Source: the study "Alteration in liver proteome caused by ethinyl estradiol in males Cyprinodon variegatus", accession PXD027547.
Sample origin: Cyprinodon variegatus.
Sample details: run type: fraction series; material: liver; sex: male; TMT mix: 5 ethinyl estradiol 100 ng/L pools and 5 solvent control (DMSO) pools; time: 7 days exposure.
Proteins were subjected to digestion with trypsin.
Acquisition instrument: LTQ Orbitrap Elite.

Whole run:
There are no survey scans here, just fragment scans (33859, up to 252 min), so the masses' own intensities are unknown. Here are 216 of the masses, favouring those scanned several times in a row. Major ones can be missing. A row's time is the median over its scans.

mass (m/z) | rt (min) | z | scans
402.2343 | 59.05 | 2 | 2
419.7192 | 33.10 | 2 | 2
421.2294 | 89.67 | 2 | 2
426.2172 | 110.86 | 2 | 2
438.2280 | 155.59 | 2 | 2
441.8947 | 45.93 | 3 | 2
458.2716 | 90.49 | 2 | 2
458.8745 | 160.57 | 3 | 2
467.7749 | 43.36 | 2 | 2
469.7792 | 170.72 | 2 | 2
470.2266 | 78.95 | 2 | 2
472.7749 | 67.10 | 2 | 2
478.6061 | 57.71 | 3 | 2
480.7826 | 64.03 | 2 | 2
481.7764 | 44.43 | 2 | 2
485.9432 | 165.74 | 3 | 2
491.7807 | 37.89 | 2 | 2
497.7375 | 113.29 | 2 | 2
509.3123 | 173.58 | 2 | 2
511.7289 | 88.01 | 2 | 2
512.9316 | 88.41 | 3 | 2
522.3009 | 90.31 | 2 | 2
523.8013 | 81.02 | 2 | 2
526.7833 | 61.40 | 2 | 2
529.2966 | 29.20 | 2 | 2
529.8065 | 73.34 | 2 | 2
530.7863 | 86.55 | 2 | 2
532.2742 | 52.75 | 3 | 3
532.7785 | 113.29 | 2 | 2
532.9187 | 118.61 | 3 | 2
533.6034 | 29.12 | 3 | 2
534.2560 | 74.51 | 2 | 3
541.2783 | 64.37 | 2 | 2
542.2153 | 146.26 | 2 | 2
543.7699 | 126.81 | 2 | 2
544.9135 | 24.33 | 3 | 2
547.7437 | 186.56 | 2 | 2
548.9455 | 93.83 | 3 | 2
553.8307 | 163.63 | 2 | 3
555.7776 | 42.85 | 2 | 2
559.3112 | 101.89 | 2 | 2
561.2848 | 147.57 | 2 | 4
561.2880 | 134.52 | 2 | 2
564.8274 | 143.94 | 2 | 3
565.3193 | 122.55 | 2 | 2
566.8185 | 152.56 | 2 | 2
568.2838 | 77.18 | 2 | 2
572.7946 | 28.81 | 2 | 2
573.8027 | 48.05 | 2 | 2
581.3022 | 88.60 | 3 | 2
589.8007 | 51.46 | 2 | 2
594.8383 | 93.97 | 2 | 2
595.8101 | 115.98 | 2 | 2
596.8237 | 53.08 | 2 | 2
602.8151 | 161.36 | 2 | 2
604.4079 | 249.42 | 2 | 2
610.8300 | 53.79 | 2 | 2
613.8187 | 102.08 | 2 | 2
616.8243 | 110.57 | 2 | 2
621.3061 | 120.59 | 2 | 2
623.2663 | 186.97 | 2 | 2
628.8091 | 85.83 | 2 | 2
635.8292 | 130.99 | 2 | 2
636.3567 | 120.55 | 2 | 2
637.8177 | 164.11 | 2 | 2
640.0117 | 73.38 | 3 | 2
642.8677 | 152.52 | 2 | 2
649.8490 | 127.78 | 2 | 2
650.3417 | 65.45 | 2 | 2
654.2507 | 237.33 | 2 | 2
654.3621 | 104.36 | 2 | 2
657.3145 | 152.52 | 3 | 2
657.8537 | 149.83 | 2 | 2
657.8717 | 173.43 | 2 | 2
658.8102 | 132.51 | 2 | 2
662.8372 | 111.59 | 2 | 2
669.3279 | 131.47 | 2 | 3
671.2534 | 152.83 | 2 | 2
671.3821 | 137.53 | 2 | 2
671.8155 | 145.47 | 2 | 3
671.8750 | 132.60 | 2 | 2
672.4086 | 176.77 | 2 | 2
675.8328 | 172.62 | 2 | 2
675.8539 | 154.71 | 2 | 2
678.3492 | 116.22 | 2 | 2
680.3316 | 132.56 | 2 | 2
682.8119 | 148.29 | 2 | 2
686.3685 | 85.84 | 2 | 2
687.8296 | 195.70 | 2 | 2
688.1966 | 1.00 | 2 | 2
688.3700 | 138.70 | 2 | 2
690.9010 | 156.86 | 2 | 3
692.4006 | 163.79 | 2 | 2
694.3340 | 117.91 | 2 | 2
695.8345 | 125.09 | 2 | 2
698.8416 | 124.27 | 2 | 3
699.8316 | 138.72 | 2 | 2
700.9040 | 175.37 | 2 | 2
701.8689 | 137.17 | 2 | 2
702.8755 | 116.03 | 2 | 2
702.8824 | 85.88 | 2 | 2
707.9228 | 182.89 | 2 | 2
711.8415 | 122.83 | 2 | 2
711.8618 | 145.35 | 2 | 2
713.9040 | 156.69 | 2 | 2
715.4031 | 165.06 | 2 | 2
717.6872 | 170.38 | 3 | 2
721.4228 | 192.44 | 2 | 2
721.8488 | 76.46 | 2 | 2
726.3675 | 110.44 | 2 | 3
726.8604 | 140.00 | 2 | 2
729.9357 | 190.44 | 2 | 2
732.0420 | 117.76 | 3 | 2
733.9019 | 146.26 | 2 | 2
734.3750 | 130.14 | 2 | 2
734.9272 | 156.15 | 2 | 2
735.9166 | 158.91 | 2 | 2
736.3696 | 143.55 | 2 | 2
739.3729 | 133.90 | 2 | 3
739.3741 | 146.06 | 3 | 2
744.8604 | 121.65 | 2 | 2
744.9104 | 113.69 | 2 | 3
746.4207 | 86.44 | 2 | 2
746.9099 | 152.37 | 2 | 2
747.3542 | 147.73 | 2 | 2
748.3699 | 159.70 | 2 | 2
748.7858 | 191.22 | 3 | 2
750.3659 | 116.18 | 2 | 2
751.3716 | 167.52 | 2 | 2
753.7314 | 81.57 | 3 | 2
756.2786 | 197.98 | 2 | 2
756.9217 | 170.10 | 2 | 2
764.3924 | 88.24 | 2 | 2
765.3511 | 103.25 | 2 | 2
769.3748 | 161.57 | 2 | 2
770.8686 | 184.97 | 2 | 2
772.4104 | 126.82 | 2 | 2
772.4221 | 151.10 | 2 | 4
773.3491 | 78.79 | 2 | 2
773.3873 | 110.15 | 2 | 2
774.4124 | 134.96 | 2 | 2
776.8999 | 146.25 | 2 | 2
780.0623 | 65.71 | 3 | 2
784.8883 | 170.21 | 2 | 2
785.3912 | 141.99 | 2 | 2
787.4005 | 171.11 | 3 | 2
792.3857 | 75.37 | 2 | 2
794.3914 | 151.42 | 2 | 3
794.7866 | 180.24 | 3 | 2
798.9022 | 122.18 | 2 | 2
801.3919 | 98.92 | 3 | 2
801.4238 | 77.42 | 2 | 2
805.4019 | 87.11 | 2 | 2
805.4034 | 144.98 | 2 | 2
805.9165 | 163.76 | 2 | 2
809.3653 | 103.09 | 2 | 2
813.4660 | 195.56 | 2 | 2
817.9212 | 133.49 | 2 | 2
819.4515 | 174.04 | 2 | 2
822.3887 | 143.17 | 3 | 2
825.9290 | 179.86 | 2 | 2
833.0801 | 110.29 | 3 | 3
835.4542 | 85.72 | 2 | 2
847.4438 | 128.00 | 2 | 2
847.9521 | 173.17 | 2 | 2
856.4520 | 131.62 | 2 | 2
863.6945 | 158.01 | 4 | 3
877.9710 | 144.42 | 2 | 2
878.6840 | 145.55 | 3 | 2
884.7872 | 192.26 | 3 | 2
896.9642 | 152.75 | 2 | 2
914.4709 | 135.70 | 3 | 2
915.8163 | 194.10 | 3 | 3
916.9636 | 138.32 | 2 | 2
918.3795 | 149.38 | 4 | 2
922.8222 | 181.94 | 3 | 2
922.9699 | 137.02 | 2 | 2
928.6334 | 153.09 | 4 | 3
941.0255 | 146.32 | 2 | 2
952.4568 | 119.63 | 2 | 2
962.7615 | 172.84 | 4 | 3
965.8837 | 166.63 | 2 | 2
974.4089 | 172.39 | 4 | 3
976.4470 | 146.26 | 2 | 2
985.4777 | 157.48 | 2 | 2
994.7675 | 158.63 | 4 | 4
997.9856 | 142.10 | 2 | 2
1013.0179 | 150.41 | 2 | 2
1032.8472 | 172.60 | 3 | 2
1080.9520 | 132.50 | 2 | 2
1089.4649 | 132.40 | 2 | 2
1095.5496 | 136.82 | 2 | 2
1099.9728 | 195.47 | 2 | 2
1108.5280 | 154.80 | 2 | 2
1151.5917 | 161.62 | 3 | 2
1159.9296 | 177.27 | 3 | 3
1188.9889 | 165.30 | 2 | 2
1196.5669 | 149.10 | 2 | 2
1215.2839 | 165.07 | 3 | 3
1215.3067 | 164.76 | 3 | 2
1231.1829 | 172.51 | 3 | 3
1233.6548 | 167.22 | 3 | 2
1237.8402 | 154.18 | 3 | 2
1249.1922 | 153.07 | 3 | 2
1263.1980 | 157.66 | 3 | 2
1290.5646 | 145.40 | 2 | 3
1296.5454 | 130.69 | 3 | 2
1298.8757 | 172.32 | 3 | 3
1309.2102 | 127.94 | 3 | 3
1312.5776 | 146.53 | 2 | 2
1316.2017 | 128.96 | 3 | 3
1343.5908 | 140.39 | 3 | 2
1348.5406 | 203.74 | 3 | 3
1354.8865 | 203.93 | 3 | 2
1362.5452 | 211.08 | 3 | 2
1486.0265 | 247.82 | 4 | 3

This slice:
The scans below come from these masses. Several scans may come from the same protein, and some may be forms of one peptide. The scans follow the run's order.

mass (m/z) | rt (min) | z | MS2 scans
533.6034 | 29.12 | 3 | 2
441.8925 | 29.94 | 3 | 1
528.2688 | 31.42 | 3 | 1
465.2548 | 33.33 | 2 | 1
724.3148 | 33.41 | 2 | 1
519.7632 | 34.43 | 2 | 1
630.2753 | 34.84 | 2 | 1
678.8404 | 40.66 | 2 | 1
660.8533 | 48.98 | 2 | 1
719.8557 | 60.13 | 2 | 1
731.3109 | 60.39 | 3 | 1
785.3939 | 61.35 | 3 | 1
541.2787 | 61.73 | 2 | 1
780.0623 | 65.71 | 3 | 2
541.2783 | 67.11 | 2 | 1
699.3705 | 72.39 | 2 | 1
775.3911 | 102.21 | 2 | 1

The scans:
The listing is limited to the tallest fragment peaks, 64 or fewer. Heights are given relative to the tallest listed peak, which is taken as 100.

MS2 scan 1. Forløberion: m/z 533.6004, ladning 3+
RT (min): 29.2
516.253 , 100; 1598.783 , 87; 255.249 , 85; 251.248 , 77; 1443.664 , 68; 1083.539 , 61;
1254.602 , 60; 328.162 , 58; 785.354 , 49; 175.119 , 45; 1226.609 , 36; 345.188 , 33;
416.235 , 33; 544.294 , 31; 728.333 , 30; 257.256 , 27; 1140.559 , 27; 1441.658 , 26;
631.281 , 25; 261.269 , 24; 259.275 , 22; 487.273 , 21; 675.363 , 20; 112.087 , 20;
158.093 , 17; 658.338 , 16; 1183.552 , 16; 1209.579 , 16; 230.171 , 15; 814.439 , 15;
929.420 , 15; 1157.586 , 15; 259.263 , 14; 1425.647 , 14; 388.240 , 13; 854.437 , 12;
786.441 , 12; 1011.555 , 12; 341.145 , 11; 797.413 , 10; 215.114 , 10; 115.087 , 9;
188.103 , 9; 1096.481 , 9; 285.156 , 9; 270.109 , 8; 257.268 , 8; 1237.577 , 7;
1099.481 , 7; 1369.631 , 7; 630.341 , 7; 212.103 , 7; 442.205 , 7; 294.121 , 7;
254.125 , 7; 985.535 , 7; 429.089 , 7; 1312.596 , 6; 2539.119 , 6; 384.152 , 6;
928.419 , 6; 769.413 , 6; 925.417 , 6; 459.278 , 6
Matches:
#1 [+229.1629]-GEAGNRGPDGNP[+15.9949]GR (75%)
Protein: Collagen, type I, alpha 2 (A0A3Q2FX51), if the peptide is right
Interpreted peaks: 112.087 is imm(R-NH3), 158.093 is y1-NH3, 175.119 is y1, 215.114 is y2-NH3, 230.171 is tag ion, 270.109 is int. GPD, 328.162 is y3-NH3, 345.188 is y3, 384.152 is int. PDGN, 388.240 is a2, 416.235 is b2, 442.205 is y4-NH3, 459.278 is a3, 487.273 is b3, 516.253 is y5, 544.294 is b4, 630.341 is a5, 631.281 is y6, 658.338 is b5, 728.333 is y7, 785.354 is y8, 786.441 is a6, 797.413 is b6-NH3, 814.439 is b6, 854.437 is b7-NH3, 1083.539 is b9, 1140.559 is b10, 1183.552 is y12, 1226.609 is a11, 1237.577 is b11-NH3, 1254.602 is b11, 1312.596 is y13, 1598.783 is p

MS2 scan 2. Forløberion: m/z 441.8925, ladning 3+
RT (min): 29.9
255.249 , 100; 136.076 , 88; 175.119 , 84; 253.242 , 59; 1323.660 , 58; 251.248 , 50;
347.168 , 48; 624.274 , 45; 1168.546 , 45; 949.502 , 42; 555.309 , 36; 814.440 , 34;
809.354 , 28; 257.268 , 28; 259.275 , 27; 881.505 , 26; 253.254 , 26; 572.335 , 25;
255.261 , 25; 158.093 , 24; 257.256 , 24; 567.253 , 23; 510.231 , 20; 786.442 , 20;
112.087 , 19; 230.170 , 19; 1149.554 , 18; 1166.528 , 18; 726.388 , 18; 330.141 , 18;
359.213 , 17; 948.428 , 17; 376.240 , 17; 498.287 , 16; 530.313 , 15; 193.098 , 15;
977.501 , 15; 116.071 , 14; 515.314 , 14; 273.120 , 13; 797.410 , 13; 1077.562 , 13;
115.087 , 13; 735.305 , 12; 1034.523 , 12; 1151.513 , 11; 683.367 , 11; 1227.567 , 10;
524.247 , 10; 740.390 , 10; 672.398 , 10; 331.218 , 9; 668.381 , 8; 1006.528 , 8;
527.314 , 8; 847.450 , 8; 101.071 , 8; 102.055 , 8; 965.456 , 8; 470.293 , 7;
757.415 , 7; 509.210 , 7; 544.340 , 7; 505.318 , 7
Matches:
#1 [+229.1629]-ERGQGGYGDR (99%)
Protein: Cold inducible RNA binding protein a (A0A3Q2DRW2)
Interpreted peaks: 101.071 is imm(Q), 102.055 is imm(E), 112.087 is imm(R-NH3), 136.076 is imm(Y), 158.093 is y1-NH3, 175.119 is y1, 230.170 is tag ion, 273.120 is y2-NH3, 330.141 is y3-NH3, 331.218 is a1, 347.168 is y3, 359.213 is b1, 498.287 is b2-NH3, 510.231 is y4, 515.314 is b2, 544.340 is a3, 555.309 is b3-NH3, 567.253 is y5, 572.335 is b3, 624.274 is y6, 683.367 is b4-NH3, 735.305 is y7-NH3, 740.390 is b5-NH3, 757.415 is b5, 786.442 is a6, 797.410 is b6-NH3, 809.354 is y8, 814.440 is b6, 948.428 is y9-NH3, 949.502 is a7, 965.456 is y9, 977.501 is b7, 1006.528 is a8, 1034.523 is b8, 1149.554 is b9, 1323.660 is p

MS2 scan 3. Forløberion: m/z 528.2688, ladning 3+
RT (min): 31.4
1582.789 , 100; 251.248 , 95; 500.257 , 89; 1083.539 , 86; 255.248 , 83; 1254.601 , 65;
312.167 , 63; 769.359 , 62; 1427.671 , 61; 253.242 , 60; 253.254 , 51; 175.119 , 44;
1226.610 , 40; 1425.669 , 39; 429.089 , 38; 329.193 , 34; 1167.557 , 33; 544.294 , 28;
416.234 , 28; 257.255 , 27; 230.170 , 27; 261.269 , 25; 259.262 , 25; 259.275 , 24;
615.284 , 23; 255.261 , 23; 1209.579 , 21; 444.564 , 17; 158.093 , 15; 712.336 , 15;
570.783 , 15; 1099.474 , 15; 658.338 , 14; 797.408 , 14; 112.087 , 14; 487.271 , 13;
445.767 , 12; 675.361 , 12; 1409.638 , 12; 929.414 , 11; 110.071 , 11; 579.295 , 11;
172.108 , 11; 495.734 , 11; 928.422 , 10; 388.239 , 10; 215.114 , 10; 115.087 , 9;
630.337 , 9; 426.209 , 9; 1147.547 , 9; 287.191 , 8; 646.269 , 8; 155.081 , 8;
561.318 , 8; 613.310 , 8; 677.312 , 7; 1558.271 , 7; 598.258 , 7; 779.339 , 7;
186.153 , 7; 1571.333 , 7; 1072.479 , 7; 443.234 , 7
Matches:
#1 [+229.1629]-GEAGNRGPDGNPGR (99%)
Protein: Collagen, type I, alpha 2 (A0A3Q2FX51)
Interpreted peaks: 112.087 is imm(R-NH3), 155.081 is int. GP, 158.093 is y1-NH3, 175.119 is y1, 215.114 is y2-NH3, 230.170 is tag ion, 287.191 is b1, 312.167 is y3-NH3, 329.193 is y3, 388.239 is a2, 416.234 is b2, 426.209 is y4-NH3, 443.234 is y4, 487.271 is b3, 500.257 is y5, 544.294 is b4, 570.783 is b10++, 598.258 is y6-NH3, 615.284 is y6, 630.337 is a5, 658.338 is b5, 712.336 is y7, 769.359 is y8, 797.408 is b6-NH3, 1083.539 is b9, 1167.557 is y12, 1226.610 is a11, 1254.601 is b11, 1582.789 is p

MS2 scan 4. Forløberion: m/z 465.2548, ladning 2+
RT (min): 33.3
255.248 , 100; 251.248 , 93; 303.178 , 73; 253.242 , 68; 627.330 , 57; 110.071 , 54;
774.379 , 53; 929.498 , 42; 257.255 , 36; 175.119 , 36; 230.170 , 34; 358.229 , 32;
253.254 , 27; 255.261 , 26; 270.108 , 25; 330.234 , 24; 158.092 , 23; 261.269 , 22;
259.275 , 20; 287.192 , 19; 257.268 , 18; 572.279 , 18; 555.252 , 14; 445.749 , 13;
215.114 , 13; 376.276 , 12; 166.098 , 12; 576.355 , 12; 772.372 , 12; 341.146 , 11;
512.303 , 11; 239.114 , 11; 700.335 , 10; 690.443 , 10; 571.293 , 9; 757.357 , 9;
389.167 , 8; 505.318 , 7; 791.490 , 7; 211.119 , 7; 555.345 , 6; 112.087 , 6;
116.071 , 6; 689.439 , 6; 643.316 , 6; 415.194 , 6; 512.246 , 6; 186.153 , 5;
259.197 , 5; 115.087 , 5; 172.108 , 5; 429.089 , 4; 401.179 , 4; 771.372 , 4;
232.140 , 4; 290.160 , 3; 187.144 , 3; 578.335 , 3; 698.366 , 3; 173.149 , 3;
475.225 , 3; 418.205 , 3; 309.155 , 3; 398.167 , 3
Matches:
#1 [+229.1629]-GAPGDAGR (98%)
Protein: Collagen, type I, alpha 2 (A0A3Q2FX51)
Interpreted peaks: 112.087 is imm(R-NH3), 158.092 is y1-NH3, 175.119 is y1, 215.114 is y2-NH3, 230.170 is tag ion, 232.140 is y2, 259.197 is a1, 270.108 is int. PGD, 287.192 is b1, 303.178 is y3, 330.234 is a2, 341.146 is int. APGD, 358.229 is b2, 398.167 is int. PGDAG, 401.179 is y4-NH3, 418.205 is y4, 475.225 is y5, 512.303 is b4, 555.252 is y6-NH3, 572.279 is y6, 627.330 is b5, 643.316 is y7, 698.366 is b6, 929.498 is p

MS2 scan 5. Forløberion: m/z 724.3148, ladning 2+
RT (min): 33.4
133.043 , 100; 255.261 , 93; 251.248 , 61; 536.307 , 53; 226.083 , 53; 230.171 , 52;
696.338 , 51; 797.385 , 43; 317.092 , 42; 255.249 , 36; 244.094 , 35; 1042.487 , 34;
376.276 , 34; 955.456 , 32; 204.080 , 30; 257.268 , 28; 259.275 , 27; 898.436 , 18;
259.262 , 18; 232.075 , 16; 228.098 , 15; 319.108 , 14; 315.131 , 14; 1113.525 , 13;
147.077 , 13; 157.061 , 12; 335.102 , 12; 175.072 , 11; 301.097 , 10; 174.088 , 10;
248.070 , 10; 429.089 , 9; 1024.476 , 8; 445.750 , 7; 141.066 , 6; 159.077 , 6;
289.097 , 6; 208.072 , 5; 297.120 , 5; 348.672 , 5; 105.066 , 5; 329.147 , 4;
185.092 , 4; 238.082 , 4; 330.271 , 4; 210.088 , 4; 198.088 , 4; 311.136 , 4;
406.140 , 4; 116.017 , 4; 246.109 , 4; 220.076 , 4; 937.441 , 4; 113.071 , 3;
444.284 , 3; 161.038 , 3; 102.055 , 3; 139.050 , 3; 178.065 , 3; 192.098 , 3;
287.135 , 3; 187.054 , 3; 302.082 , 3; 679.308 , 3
Matches:
#1 SSC[+57.0215]ASGTTC[+57.0215]C[+57.0215]K[+229.1629] (99%)
Protein: Granulin b (A0A3Q2DTQ9)
Interpreted peaks: 133.043 is imm(C(cam)), 147.077 is a2, 157.061 is b2-H2O, 175.072 is b2, 228.098 is int. SGT-H2O, 230.171 is tag ion, 246.109 is int. SGT, 301.097 is int. SC[+57.0215]A-H2O, 317.092 is b3-H2O, 319.108 is int. SC[+57.0215]A, 335.102 is b3, 376.276 is y1, 406.140 is b4, 536.307 is y2, 679.308 is y3-NH3, 696.338 is y3, 797.385 is y4, 898.436 is y5, 937.441 is y6-H2O, 955.456 is y6, 1024.476 is y7-H2O, 1042.487 is y7, 1113.525 is y8

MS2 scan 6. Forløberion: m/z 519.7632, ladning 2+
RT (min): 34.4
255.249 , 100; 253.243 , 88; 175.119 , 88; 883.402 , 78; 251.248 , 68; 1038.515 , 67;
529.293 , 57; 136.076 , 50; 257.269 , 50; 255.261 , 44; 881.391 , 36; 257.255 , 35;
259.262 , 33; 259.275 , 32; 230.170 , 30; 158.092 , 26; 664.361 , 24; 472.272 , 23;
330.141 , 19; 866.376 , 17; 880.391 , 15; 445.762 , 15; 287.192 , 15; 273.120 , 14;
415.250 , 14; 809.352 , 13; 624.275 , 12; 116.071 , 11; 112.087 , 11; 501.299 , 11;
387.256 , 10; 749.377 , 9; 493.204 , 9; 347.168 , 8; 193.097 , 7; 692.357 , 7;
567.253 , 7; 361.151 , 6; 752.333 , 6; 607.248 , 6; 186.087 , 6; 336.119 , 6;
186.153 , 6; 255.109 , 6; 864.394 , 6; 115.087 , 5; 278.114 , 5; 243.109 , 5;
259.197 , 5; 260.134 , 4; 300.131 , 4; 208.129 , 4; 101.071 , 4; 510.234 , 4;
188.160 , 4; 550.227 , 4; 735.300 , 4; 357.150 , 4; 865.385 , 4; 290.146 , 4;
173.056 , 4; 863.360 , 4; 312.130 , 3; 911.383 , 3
Against scan 2, the neutral mass is about 285.14 Da lighter. Shared peaks include that scan's y1, y3, y4, y5 and y6. Moved by the same mass: that scan's b3 to 287.192 (b1 here), b5 to 472.272 (b3 here), b6 to 529.293 (b4 here), b7 to 692.357 (b5 here), b8 to 749.377 (b6 here).
Matches:
#1 [+229.1629]-GQGGYGDR (99%)
Protein: Cold inducible RNA binding protein a (A0A3Q2DRW2)
Interpreted peaks: 101.071 is imm(Q), 112.087 is imm(R-NH3), 136.076 is imm(Y), 158.092 is y1-NH3, 175.119 is y1, 230.170 is tag ion, 243.109 is int. QGG, 259.197 is a1, 273.120 is y2-NH3, 278.114 is int. GGY, 287.192 is b1, 290.146 is y2, 330.141 is y3-NH3, 336.119 is int. YGD, 347.168 is y3, 387.256 is a2, 415.250 is b2, 472.272 is b3, 493.204 is y4-NH3, 501.299 is a4, 510.234 is y4, 529.293 is b4, 550.227 is y5-NH3, 567.253 is y5, 607.248 is y6-NH3, 624.275 is y6, 664.361 is a5, 692.357 is b5, 735.300 is y7-NH3, 749.377 is b6, 752.333 is y7, 1038.515 is p

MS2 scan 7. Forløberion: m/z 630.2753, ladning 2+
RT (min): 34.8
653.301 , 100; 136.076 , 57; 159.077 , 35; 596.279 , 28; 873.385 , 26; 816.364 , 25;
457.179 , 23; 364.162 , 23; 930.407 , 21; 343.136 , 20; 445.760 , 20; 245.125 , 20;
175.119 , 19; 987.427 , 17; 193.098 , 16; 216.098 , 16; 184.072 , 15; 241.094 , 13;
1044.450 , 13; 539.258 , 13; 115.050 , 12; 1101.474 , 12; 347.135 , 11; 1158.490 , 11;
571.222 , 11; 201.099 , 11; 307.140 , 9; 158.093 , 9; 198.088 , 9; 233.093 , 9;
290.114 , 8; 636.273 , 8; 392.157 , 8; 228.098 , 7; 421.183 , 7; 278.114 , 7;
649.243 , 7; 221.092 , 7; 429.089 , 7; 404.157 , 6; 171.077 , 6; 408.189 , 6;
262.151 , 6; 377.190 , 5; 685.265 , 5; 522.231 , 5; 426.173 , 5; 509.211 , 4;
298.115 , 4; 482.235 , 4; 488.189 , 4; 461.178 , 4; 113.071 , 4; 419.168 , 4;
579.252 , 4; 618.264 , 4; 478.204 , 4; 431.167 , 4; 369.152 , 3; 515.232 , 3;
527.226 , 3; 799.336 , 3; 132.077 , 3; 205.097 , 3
Matches:
#1 TGGGGGGYGGGGYSR (99%)
Protein: Cold inducible RNA binding protein a (A0A3Q2DRW2)
Interpreted peaks: 115.050 is int. GG, 136.076 is imm(Y), 158.093 is y1-NH3, 159.077 is b2, 175.119 is y1, 193.098 is int. GY-CO, 198.088 is b3-H2O, 216.098 is b3, 221.092 is int. GY, 245.125 is y2-NH3, 262.151 is y2, 278.114 is int. GGY, 369.152 is b6-H2O, 408.189 is y3-NH3, 426.173 is b7-H2O, 482.235 is y4, 522.231 is y5-NH3, 539.258 is y5, 579.252 is y6-NH3, 596.279 is y6, 636.273 is y7-NH3, 653.301 is y7, 799.336 is y8-NH3, 816.364 is y8, 873.385 is y9, 930.407 is y10, 987.427 is y11, 1044.450 is y12, 1101.474 is y13, 1158.490 is y14

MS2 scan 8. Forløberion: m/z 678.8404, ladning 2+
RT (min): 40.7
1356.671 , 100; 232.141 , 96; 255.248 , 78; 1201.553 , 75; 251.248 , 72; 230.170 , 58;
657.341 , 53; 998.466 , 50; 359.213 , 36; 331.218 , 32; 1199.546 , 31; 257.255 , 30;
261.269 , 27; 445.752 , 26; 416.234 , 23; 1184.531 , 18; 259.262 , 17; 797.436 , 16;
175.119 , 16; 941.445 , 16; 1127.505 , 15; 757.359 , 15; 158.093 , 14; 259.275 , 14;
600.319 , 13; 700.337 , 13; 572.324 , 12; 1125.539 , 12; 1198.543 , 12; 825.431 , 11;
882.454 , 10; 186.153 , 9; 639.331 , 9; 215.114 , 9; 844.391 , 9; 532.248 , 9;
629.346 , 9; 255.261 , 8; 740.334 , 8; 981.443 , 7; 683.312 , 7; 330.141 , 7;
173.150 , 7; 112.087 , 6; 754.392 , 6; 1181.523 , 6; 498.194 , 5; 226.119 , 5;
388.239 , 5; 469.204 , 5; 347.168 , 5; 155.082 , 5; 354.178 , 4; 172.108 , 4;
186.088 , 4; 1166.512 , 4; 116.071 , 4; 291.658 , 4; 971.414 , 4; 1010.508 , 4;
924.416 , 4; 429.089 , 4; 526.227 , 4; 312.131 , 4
Matches:
#1 [+229.1629]-EGPSGPAGQDGR (99%)
Protein: Collagen, type I, alpha 2 (A0A3Q2FX51)
Interpreted peaks: 112.087 is imm(R-NH3), 155.082 is int. GP, 158.093 is y1-NH3, 175.119 is y1, 186.088 is int. GQ, 215.114 is y2-NH3, 226.119 is int. GPA, 230.170 is tag ion, 232.141 is y2, 330.141 is y3-NH3, 331.218 is a1, 347.168 is y3, 354.178 is int. PAGQ, 359.213 is b1, 388.239 is a2, 416.234 is b2, 469.204 is int. PAGQD, 526.227 is int. PAGQDG, 532.248 is y5, 572.324 is a4, 600.319 is b4, 629.346 is a5, 639.331 is b5-H2O, 657.341 is b5, 683.312 is y7-NH3, 700.337 is y7, 740.334 is y8-NH3, 754.392 is b6, 757.359 is y8, 797.436 is a7, 825.431 is b7, 844.391 is y9, 882.454 is b8, 924.416 is y10-NH3, 941.445 is y10, 981.443 is y11-NH3, 998.466 is y11, 1010.508 is b9, 1125.539 is b10, 1356.671 is p

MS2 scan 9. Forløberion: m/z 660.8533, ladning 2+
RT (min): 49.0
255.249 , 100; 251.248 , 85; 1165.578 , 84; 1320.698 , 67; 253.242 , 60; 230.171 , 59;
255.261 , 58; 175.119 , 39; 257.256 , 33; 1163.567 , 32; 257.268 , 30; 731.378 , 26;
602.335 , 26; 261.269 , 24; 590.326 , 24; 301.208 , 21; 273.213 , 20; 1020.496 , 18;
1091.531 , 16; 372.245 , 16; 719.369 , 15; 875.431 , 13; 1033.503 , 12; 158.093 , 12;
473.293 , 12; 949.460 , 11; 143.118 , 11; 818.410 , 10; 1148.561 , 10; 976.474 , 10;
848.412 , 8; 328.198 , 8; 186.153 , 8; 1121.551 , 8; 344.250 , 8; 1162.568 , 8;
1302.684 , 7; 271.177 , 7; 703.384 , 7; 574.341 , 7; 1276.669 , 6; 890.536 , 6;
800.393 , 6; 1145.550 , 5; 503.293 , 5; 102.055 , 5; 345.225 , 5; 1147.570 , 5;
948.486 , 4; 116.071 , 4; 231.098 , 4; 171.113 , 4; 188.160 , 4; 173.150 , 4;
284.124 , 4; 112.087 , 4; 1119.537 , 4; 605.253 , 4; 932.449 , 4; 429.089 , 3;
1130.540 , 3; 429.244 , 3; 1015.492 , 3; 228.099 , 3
Matches:
#1 [+229.1629]-AATEESGTGIR (99%)
Protein: Apoptosis-inducing factor 1, mitochondrial (A0A3Q2GLN5)
Interpreted peaks: 102.055 is imm(E), 112.087 is imm(R-NH3), 158.093 is y1-NH3, 175.119 is y1, 230.171 is tag ion, 271.177 is y2-NH3, 273.213 is a1, 301.208 is b1, 328.198 is y3-NH3, 344.250 is a2, 345.225 is y3, 372.245 is b2, 429.244 is y4-NH3, 473.293 is b3, 503.293 is y5, 574.341 is a4, 590.326 is y6, 602.335 is b4, 703.384 is a5, 719.369 is y7, 731.378 is b5, 800.393 is b6-H2O, 818.410 is b6, 848.412 is y8, 875.431 is b7, 948.486 is a8, 949.460 is y9, 976.474 is b8, 1015.492 is b9-H2O, 1020.496 is y10, 1033.503 is b9, 1320.698 is p

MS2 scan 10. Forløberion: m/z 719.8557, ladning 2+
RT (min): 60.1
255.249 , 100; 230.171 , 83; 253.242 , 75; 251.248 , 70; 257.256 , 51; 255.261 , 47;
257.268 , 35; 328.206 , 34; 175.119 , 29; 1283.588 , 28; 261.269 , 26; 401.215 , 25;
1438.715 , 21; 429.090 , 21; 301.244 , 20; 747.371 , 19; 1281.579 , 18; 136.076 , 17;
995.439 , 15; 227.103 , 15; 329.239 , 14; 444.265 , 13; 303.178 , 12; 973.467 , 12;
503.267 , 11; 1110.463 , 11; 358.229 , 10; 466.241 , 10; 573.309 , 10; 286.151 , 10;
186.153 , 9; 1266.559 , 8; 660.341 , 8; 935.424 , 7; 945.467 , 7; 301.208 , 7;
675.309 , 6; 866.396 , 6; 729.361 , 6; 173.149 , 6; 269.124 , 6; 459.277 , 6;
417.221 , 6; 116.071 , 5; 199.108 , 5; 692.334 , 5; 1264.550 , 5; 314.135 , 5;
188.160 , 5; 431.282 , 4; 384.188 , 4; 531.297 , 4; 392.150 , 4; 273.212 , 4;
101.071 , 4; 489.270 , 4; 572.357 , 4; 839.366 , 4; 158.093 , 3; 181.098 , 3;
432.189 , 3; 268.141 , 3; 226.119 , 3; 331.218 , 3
Matches:
#1 [+229.1629]-VDESSPEYQR (99%)
Protein: Alpha-adducin (A0A3Q2DJQ1)
Interpreted peaks: 101.071 is imm(Q), 136.076 is imm(Y), 158.093 is y1-NH3, 175.119 is y1, 230.171 is tag ion, 286.151 is y2-NH3, 301.244 is a1, 303.178 is y2, 314.135 is int. SPE, 329.239 is b1, 444.265 is b2, 466.241 is y3, 573.309 is b3, 660.341 is b4, 675.309 is y5-NH3, 692.334 is y5, 729.361 is b5-H2O, 747.371 is b5, 866.396 is y7, 945.467 is a7, 973.467 is b7, 995.439 is y8, 1110.463 is y9

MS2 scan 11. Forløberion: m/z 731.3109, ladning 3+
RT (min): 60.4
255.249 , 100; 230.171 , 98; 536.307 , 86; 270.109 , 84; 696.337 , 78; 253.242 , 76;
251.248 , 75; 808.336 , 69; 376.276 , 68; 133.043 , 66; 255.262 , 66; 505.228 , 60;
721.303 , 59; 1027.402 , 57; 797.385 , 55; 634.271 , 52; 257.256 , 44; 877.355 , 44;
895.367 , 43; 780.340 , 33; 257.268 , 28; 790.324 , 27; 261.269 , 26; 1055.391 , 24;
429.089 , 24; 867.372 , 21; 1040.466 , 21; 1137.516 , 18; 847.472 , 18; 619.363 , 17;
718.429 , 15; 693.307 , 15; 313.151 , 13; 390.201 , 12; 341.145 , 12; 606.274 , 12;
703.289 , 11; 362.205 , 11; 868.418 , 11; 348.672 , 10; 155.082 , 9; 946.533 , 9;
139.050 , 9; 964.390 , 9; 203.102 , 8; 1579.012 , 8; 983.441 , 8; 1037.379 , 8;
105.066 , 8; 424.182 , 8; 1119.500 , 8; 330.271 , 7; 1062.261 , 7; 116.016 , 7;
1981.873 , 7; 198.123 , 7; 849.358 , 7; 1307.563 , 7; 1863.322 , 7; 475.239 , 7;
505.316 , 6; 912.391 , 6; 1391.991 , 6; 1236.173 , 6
Matches:
#1 [+229.1629]-C[+57.0215]DESSSC[+57.0215]PGDATC[+57.0215]C[+57.0215]K[+229.1629] (99%)
Protein: Granulin b (A0A3Q2DTQ9)
Interpreted peaks: 133.043 is imm(C(cam)), 155.082 is int. PG, 230.171 is tag ion, 270.109 is int. PGD, 341.145 is int. PGDA, 348.672 is y3++, 362.205 is a1, 376.276 is y1, 390.201 is b1, 505.228 is b2, 536.307 is y2, 606.274 is a3, 634.271 is b3, 693.307 is a4, 696.337 is y3, 703.289 is b4-H2O, 721.303 is b4, 780.340 is a5, 790.324 is b5-H2O, 797.385 is y4, 808.336 is b5, 867.372 is a6, 868.418 is y5, 877.355 is b6-H2O, 895.367 is b6, 983.441 is y6, 1027.402 is a7, 1037.379 is b7-H2O, 1040.466 is y7, 1055.391 is b7, 1137.516 is y8

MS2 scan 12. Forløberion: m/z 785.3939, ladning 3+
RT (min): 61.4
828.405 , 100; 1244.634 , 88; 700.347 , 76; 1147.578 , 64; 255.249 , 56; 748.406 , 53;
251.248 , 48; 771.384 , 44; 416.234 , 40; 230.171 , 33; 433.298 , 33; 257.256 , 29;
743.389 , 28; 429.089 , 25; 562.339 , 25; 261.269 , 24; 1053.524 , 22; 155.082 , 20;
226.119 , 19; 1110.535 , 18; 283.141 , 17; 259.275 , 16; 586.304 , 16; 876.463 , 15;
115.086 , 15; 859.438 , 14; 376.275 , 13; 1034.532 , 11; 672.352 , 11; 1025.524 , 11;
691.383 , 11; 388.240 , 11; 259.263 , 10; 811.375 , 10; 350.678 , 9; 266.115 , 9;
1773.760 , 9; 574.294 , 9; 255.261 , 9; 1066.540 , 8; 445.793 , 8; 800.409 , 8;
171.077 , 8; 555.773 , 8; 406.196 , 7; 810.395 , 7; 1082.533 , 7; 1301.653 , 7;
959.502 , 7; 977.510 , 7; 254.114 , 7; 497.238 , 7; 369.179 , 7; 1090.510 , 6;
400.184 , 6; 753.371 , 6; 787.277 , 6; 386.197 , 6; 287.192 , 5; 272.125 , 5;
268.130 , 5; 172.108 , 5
Matches:
#1 [+229.1629]-GEP[+15.9949]GNAGPQGPP[+15.9949]GTQGEEGK[+229.1629] (75%)
Protein: Collagen, type I, alpha 2 (A0A3Q2FX51), if the peptide is right
Interpreted peaks: 155.082 is int. GP, 171.077 is int. P[+15.9949]G, 226.119 is int. PQ, 230.171 is tag ion, 254.114 is int. P[+15.9949]GT-H2O, 268.130 is int. GPP[+15.9949], 272.125 is int. P[+15.9949]GT, 283.141 is int. GPQ, 287.192 is b1, 369.179 is int. PP[+15.9949]GT, 376.275 is y1, 388.240 is a2, 400.184 is int. P[+15.9949]GTQ, 416.234 is b2, 433.298 is y2, 497.238 is int. PP[+15.9949]GTQ, 562.339 is y3, 574.294 is y9++, 586.304 is b4, 672.352 is a5, 691.383 is y4, 700.347 is b5, 743.389 is a6, 748.406 is y5, 753.371 is b6-H2O, 771.384 is b6, 800.409 is a7, 810.395 is b7-H2O, 811.375 is b7-NH3, 828.405 is b7, 859.438 is y6-NH3, 876.463 is y6, 959.502 is y7-H2O, 977.510 is y7, 1025.524 is a9, 1034.532 is y8, 1053.524 is b9, 1110.535 is b10, 1147.578 is y9, 1244.634 is y10, 1301.653 is y11

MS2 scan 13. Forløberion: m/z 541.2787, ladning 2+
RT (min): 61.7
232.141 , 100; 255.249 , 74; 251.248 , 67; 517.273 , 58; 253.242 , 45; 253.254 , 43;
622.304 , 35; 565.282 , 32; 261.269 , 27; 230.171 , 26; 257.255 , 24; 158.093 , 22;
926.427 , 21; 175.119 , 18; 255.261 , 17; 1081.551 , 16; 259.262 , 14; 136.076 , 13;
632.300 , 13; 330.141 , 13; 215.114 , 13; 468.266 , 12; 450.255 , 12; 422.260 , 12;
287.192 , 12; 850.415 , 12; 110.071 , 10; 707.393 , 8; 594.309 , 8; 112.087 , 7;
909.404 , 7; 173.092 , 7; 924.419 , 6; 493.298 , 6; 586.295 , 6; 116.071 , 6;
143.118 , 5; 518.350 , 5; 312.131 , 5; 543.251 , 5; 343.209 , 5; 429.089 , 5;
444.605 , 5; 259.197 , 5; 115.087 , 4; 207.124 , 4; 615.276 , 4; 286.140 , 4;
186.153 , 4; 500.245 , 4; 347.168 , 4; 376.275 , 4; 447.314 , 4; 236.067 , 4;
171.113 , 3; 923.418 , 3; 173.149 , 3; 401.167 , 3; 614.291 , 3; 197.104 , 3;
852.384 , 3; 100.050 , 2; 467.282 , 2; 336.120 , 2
Matches:
#1 [+229.1629]-GYN[+0.9840]GIDGR (99%)
Protein: Collagen, type I, alpha 2 (A0A3Q2FX51)
Interpreted peaks: 112.087 is imm(R-NH3), 136.076 is imm(Y), 143.118 is int. GI-CO, 158.093 is y1-NH3, 171.113 is int. GI, 175.119 is y1, 215.114 is y2-NH3, 230.171 is tag ion, 232.141 is y2, 259.197 is a1, 286.140 is int. N[+0.9840]GI, 287.192 is b1, 330.141 is y3-NH3, 336.120 is int. YN[+0.9840]G, 347.168 is y3, 401.167 is int. N[+0.9840]GID, 422.260 is a2, 450.255 is b2, 500.245 is y5-NH3, 517.273 is y5, 565.282 is b3, 594.309 is a4, 614.291 is y6-H2O, 615.276 is y6-NH3, 622.304 is b4, 632.300 is y6, 850.415 is b6, 1081.551 is p

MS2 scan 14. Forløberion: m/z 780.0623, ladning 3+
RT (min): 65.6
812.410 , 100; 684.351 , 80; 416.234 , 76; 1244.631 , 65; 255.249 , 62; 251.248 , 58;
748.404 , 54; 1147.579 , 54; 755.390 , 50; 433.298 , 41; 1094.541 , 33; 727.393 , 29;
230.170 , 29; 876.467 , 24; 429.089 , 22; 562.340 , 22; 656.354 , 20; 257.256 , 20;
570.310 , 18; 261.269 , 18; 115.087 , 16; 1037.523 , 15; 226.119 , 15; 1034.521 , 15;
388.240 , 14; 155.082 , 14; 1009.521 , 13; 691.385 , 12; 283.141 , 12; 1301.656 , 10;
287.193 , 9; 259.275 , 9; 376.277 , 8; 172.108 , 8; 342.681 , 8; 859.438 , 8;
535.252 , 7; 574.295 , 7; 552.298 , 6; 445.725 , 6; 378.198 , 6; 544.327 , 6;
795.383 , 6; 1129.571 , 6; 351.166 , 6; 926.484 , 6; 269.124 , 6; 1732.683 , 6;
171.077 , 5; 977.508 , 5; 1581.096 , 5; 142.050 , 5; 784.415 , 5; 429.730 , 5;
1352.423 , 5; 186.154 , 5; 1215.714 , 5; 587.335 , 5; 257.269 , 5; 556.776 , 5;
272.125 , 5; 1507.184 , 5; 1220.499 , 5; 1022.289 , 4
Matches:
#1 [+229.1629]-GEPGNAGPQGPP[+15.9949]GTQGEEGK[+229.1629] (90%)
Protein: Collagen, type I, alpha 2 (A0A3Q2FX51)
Interpreted peaks: 155.082 is int. PG, 171.077 is int. P[+15.9949]G, 226.119 is int. PQ, 230.170 is tag ion, 269.124 is int. PGN, 272.125 is int. P[+15.9949]GT, 283.141 is int. GPQ, 287.193 is b1, 376.277 is y1, 388.240 is a2, 416.234 is b2, 429.730 is y6-H2O++, 433.298 is y2, 544.327 is y3-H2O, 552.298 is b4-H2O, 562.340 is y3, 570.310 is b4, 574.295 is y9++, 656.354 is a5, 684.351 is b5, 691.385 is y4, 727.393 is a6, 748.404 is y5, 755.390 is b6, 784.415 is a7, 795.383 is b7-NH3, 812.410 is b7, 859.438 is y6-NH3, 876.467 is y6, 977.508 is y7, 1009.521 is a9, 1034.521 is y8, 1037.523 is b9, 1094.541 is b10, 1129.571 is y9-H2O, 1147.579 is y9, 1244.631 is y10, 1301.656 is y11

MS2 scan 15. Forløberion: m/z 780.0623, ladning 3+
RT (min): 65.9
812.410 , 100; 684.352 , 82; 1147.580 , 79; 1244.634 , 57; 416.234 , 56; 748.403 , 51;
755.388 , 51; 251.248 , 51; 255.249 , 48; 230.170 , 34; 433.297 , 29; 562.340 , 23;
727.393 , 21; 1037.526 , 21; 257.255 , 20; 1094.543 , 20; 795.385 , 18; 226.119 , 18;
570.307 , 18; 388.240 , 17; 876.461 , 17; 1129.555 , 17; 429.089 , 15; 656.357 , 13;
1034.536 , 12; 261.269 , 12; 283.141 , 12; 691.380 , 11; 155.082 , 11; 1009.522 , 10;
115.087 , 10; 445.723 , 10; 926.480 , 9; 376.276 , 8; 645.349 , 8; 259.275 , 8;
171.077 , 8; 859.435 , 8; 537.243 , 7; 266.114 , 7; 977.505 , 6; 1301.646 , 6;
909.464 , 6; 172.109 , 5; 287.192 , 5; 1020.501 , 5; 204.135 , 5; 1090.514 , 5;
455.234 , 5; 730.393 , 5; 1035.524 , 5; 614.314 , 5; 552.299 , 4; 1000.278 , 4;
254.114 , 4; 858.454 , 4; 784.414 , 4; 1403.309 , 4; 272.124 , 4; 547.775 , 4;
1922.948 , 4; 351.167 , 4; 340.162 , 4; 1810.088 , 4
Same precursor as scan 14 and at about the same time. Shared peaks include that scan's y4, y5, y6, y7, y8, y9, y10 and y11.
Matches:
#1 [+229.1629]-GEPGNAGPQGPP[+15.9949]GTQGEEGK[+229.1629] (90%)
Protein: Collagen, type I, alpha 2 (A0A3Q2FX51)
Interpreted peaks: 155.082 is int. PG, 171.077 is int. P[+15.9949]G, 226.119 is int. PQ, 230.170 is tag ion, 254.114 is int. P[+15.9949]GT-H2O, 272.124 is int. P[+15.9949]GT, 283.141 is int. GPQ, 287.192 is b1, 340.162 is int. PGNA, 376.276 is y1, 388.240 is a2, 416.234 is b2, 433.297 is y2, 552.299 is b4-H2O, 562.340 is y3, 570.307 is b4, 656.357 is a5, 684.352 is b5, 691.380 is y4, 727.393 is a6, 730.393 is y5-H2O, 748.403 is y5, 755.388 is b6, 784.414 is a7, 795.385 is b7-NH3, 812.410 is b7, 858.454 is y6-H2O, 859.435 is y6-NH3, 876.461 is y6, 909.464 is b8, 977.505 is y7, 1009.522 is a9, 1020.501 is b9-NH3, 1034.536 is y8, 1037.526 is b9, 1094.543 is b10, 1147.580 is y9, 1244.634 is y10, 1301.646 is y11, 1922.948 is y18

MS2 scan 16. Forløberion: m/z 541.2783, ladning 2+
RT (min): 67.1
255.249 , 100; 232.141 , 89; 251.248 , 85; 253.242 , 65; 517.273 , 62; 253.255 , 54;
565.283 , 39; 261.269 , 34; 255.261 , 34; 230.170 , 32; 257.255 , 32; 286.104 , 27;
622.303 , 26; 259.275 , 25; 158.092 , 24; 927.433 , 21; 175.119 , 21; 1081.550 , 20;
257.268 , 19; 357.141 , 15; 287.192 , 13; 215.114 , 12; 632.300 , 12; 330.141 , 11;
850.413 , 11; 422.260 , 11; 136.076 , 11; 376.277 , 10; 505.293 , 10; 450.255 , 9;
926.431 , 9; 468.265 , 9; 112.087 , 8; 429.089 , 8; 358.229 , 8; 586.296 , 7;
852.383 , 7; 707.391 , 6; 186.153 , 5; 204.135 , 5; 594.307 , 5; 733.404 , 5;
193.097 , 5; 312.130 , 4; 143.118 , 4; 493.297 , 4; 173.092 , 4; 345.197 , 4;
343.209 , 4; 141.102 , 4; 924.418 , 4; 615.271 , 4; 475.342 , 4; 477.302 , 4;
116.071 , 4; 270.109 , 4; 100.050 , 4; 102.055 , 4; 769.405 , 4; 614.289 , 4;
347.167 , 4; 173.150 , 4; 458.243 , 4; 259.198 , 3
The same precursor as scan 13, but 5 min later. Shared peaks include scan 13's b3, b4, b6, y1, y2, y3, y5 and y6.
Matches:
#1 [+229.1629]-GYN[+0.9840]GIDGR (99%)
Protein: Collagen, type I, alpha 2 (A0A3Q2FX51)
Interpreted peaks: 112.087 is imm(R-NH3), 136.076 is imm(Y), 158.092 is y1-NH3, 175.119 is y1, 215.114 is y2-NH3, 230.170 is tag ion, 232.141 is y2, 259.198 is a1, 287.192 is b1, 330.141 is y3-NH3, 347.167 is y3, 422.260 is a2, 450.255 is b2, 517.273 is y5, 565.283 is b3, 594.307 is a4, 614.289 is y6-H2O, 615.271 is y6-NH3, 622.303 is b4, 632.300 is y6, 850.413 is b6, 1081.550 is p

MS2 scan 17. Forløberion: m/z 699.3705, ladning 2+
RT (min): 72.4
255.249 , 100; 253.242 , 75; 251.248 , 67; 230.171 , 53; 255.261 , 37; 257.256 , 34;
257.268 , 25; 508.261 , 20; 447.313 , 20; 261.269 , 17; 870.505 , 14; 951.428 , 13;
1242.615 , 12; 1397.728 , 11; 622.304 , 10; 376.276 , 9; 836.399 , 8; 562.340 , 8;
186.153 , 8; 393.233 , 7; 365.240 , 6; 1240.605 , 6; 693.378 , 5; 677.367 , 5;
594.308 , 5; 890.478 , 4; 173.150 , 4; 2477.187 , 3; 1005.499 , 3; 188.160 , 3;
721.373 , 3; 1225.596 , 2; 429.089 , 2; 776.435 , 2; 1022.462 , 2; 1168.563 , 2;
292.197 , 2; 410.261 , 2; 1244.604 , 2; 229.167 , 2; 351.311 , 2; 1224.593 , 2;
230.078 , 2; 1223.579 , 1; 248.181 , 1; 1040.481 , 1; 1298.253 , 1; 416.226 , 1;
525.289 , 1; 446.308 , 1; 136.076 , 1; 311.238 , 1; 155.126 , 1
Matches:
#1 [+229.1629]-YDNVDDAK[+229.1629] (99%)
Protein: Cold inducible RNA binding protein a (A0A3Q2DRW2)
Interpreted peaks: 136.076 is imm(Y), 230.171 is tag ion, 365.240 is a1, 376.276 is y1, 393.233 is b1, 447.313 is y2, 508.261 is b2, 562.340 is y3, 594.308 is a3, 622.304 is b3, 677.367 is y4, 693.378 is a4, 721.373 is b4, 776.435 is y5, 836.399 is b5, 890.478 is y6, 951.428 is b6, 1005.499 is y7, 1022.462 is b7, 1397.728 is p

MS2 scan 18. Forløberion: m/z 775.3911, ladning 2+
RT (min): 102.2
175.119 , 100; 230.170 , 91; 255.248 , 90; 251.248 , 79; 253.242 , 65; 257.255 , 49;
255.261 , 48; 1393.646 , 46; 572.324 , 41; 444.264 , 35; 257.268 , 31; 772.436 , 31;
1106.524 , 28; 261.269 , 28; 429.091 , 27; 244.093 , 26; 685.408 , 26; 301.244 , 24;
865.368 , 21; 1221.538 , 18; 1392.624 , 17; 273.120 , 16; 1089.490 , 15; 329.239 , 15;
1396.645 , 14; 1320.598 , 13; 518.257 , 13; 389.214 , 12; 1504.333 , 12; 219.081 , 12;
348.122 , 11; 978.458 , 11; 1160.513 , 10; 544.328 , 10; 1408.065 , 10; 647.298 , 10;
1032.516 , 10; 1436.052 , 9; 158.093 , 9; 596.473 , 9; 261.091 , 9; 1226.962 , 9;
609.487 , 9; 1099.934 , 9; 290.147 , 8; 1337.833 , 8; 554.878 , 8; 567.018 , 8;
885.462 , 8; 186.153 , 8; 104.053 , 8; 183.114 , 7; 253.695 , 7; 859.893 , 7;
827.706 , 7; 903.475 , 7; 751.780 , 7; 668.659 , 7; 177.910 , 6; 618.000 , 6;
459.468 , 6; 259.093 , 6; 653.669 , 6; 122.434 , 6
Matches:
#1 [+229.1629]-VDQISMEEVDR (99%)
Protein: Developmentally-regulated GTP-binding protein 2 (A0A3Q2DJX7)
Interpreted peaks: 104.053 is imm(M), 158.093 is y1-NH3, 175.119 is y1, 230.170 is tag ion, 273.120 is y2-NH3, 290.147 is y2, 301.244 is a1, 329.239 is b1, 348.122 is int. SME, 389.214 is y3, 444.264 is b2, 518.257 is y4, 544.328 is a3, 572.324 is b3, 647.298 is y5, 685.408 is b4, 772.436 is b5, 865.368 is y7, 885.462 is b6-H2O, 903.475 is b6, 978.458 is y8, 1032.516 is b7, 1089.490 is y9-NH3, 1106.524 is y9, 1221.538 is y10

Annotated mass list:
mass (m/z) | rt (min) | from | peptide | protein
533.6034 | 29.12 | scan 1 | [+229.1629]-GEAGNRGPDGNP[+15.9949]GR (uncertain) | Collagen, type I, alpha 2 (A0A3Q2FX51), if the peptide is right
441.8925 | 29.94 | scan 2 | [+229.1629]-ERGQGGYGDR | Cold inducible RNA binding protein a (A0A3Q2DRW2)
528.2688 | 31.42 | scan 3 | [+229.1629]-GEAGNRGPDGNPGR | Collagen, type I, alpha 2 (A0A3Q2FX51)
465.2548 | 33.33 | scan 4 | [+229.1629]-GAPGDAGR | Collagen, type I, alpha 2 (A0A3Q2FX51)
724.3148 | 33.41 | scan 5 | SSC[+57.0215]ASGTTC[+57.0215]C[+57.0215]K[+229.1629] | Granulin b (A0A3Q2DTQ9)
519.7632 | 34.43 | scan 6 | [+229.1629]-GQGGYGDR | Cold inducible RNA binding protein a (A0A3Q2DRW2)
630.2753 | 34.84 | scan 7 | TGGGGGGYGGGGYSR | Cold inducible RNA binding protein a (A0A3Q2DRW2)
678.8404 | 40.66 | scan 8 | [+229.1629]-EGPSGPAGQDGR | Collagen, type I, alpha 2 (A0A3Q2FX51)
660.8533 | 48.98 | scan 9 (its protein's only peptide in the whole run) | [+229.1629]-AATEESGTGIR | Apoptosis-inducing factor 1, mitochondrial (A0A3Q2GLN5) (rests on one peptide)
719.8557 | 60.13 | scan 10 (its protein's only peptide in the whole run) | [+229.1629]-VDESSPEYQR | Alpha-adducin (A0A3Q2DJQ1) (rests on one peptide)
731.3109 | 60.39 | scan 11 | [+229.1629]-C[+57.0215]DESSSC[+57.0215]PGDATC[+57.0215]C[+57.0215]K[+229.1629] | Granulin b (A0A3Q2DTQ9)
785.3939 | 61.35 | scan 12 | [+229.1629]-GEP[+15.9949]GNAGPQGPP[+15.9949]GTQGEEGK[+229.1629] (uncertain) | Collagen, type I, alpha 2 (A0A3Q2FX51), if the peptide is right
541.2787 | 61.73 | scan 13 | [+229.1629]-GYN[+0.9840]GIDGR | Collagen, type I, alpha 2 (A0A3Q2FX51)
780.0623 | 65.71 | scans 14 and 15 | [+229.1629]-GEPGNAGPQGPP[+15.9949]GTQGEEGK[+229.1629] | Collagen, type I, alpha 2 (A0A3Q2FX51)
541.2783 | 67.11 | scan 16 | [+229.1629]-GYN[+0.9840]GIDGR | Collagen, type I, alpha 2 (A0A3Q2FX51)
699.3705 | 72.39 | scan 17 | [+229.1629]-YDNVDDAK[+229.1629] | Cold inducible RNA binding protein a (A0A3Q2DRW2)
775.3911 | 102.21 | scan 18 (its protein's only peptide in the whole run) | [+229.1629]-VDQISMEEVDR | Developmentally-regulated GTP-binding protein 2 (A0A3Q2DJX7) (rests on one peptide)

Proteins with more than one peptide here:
- Scans 2, 6, 7 and 17: 4 peptides of Cold inducible RNA binding protein a (A0A3Q2DRW2). These scans cover residues 53-60 and 146-170 of its 185 residues.
- Scans 3, 4, 8, 13, 14, 15 and 16: 5 peptides of Collagen, type I, alpha 2 (A0A3Q2FX51). These scans cover residues 169-176, 334-353, 389-396, 421-432 and 614-627 of its 1318 residues. Scans 1 and 12 may belong here too.
- Scans 5 and 11: 2 peptides of Granulin b (A0A3Q2DTQ9). These scans cover residues 406-420 and 602-612 of its 766 residues.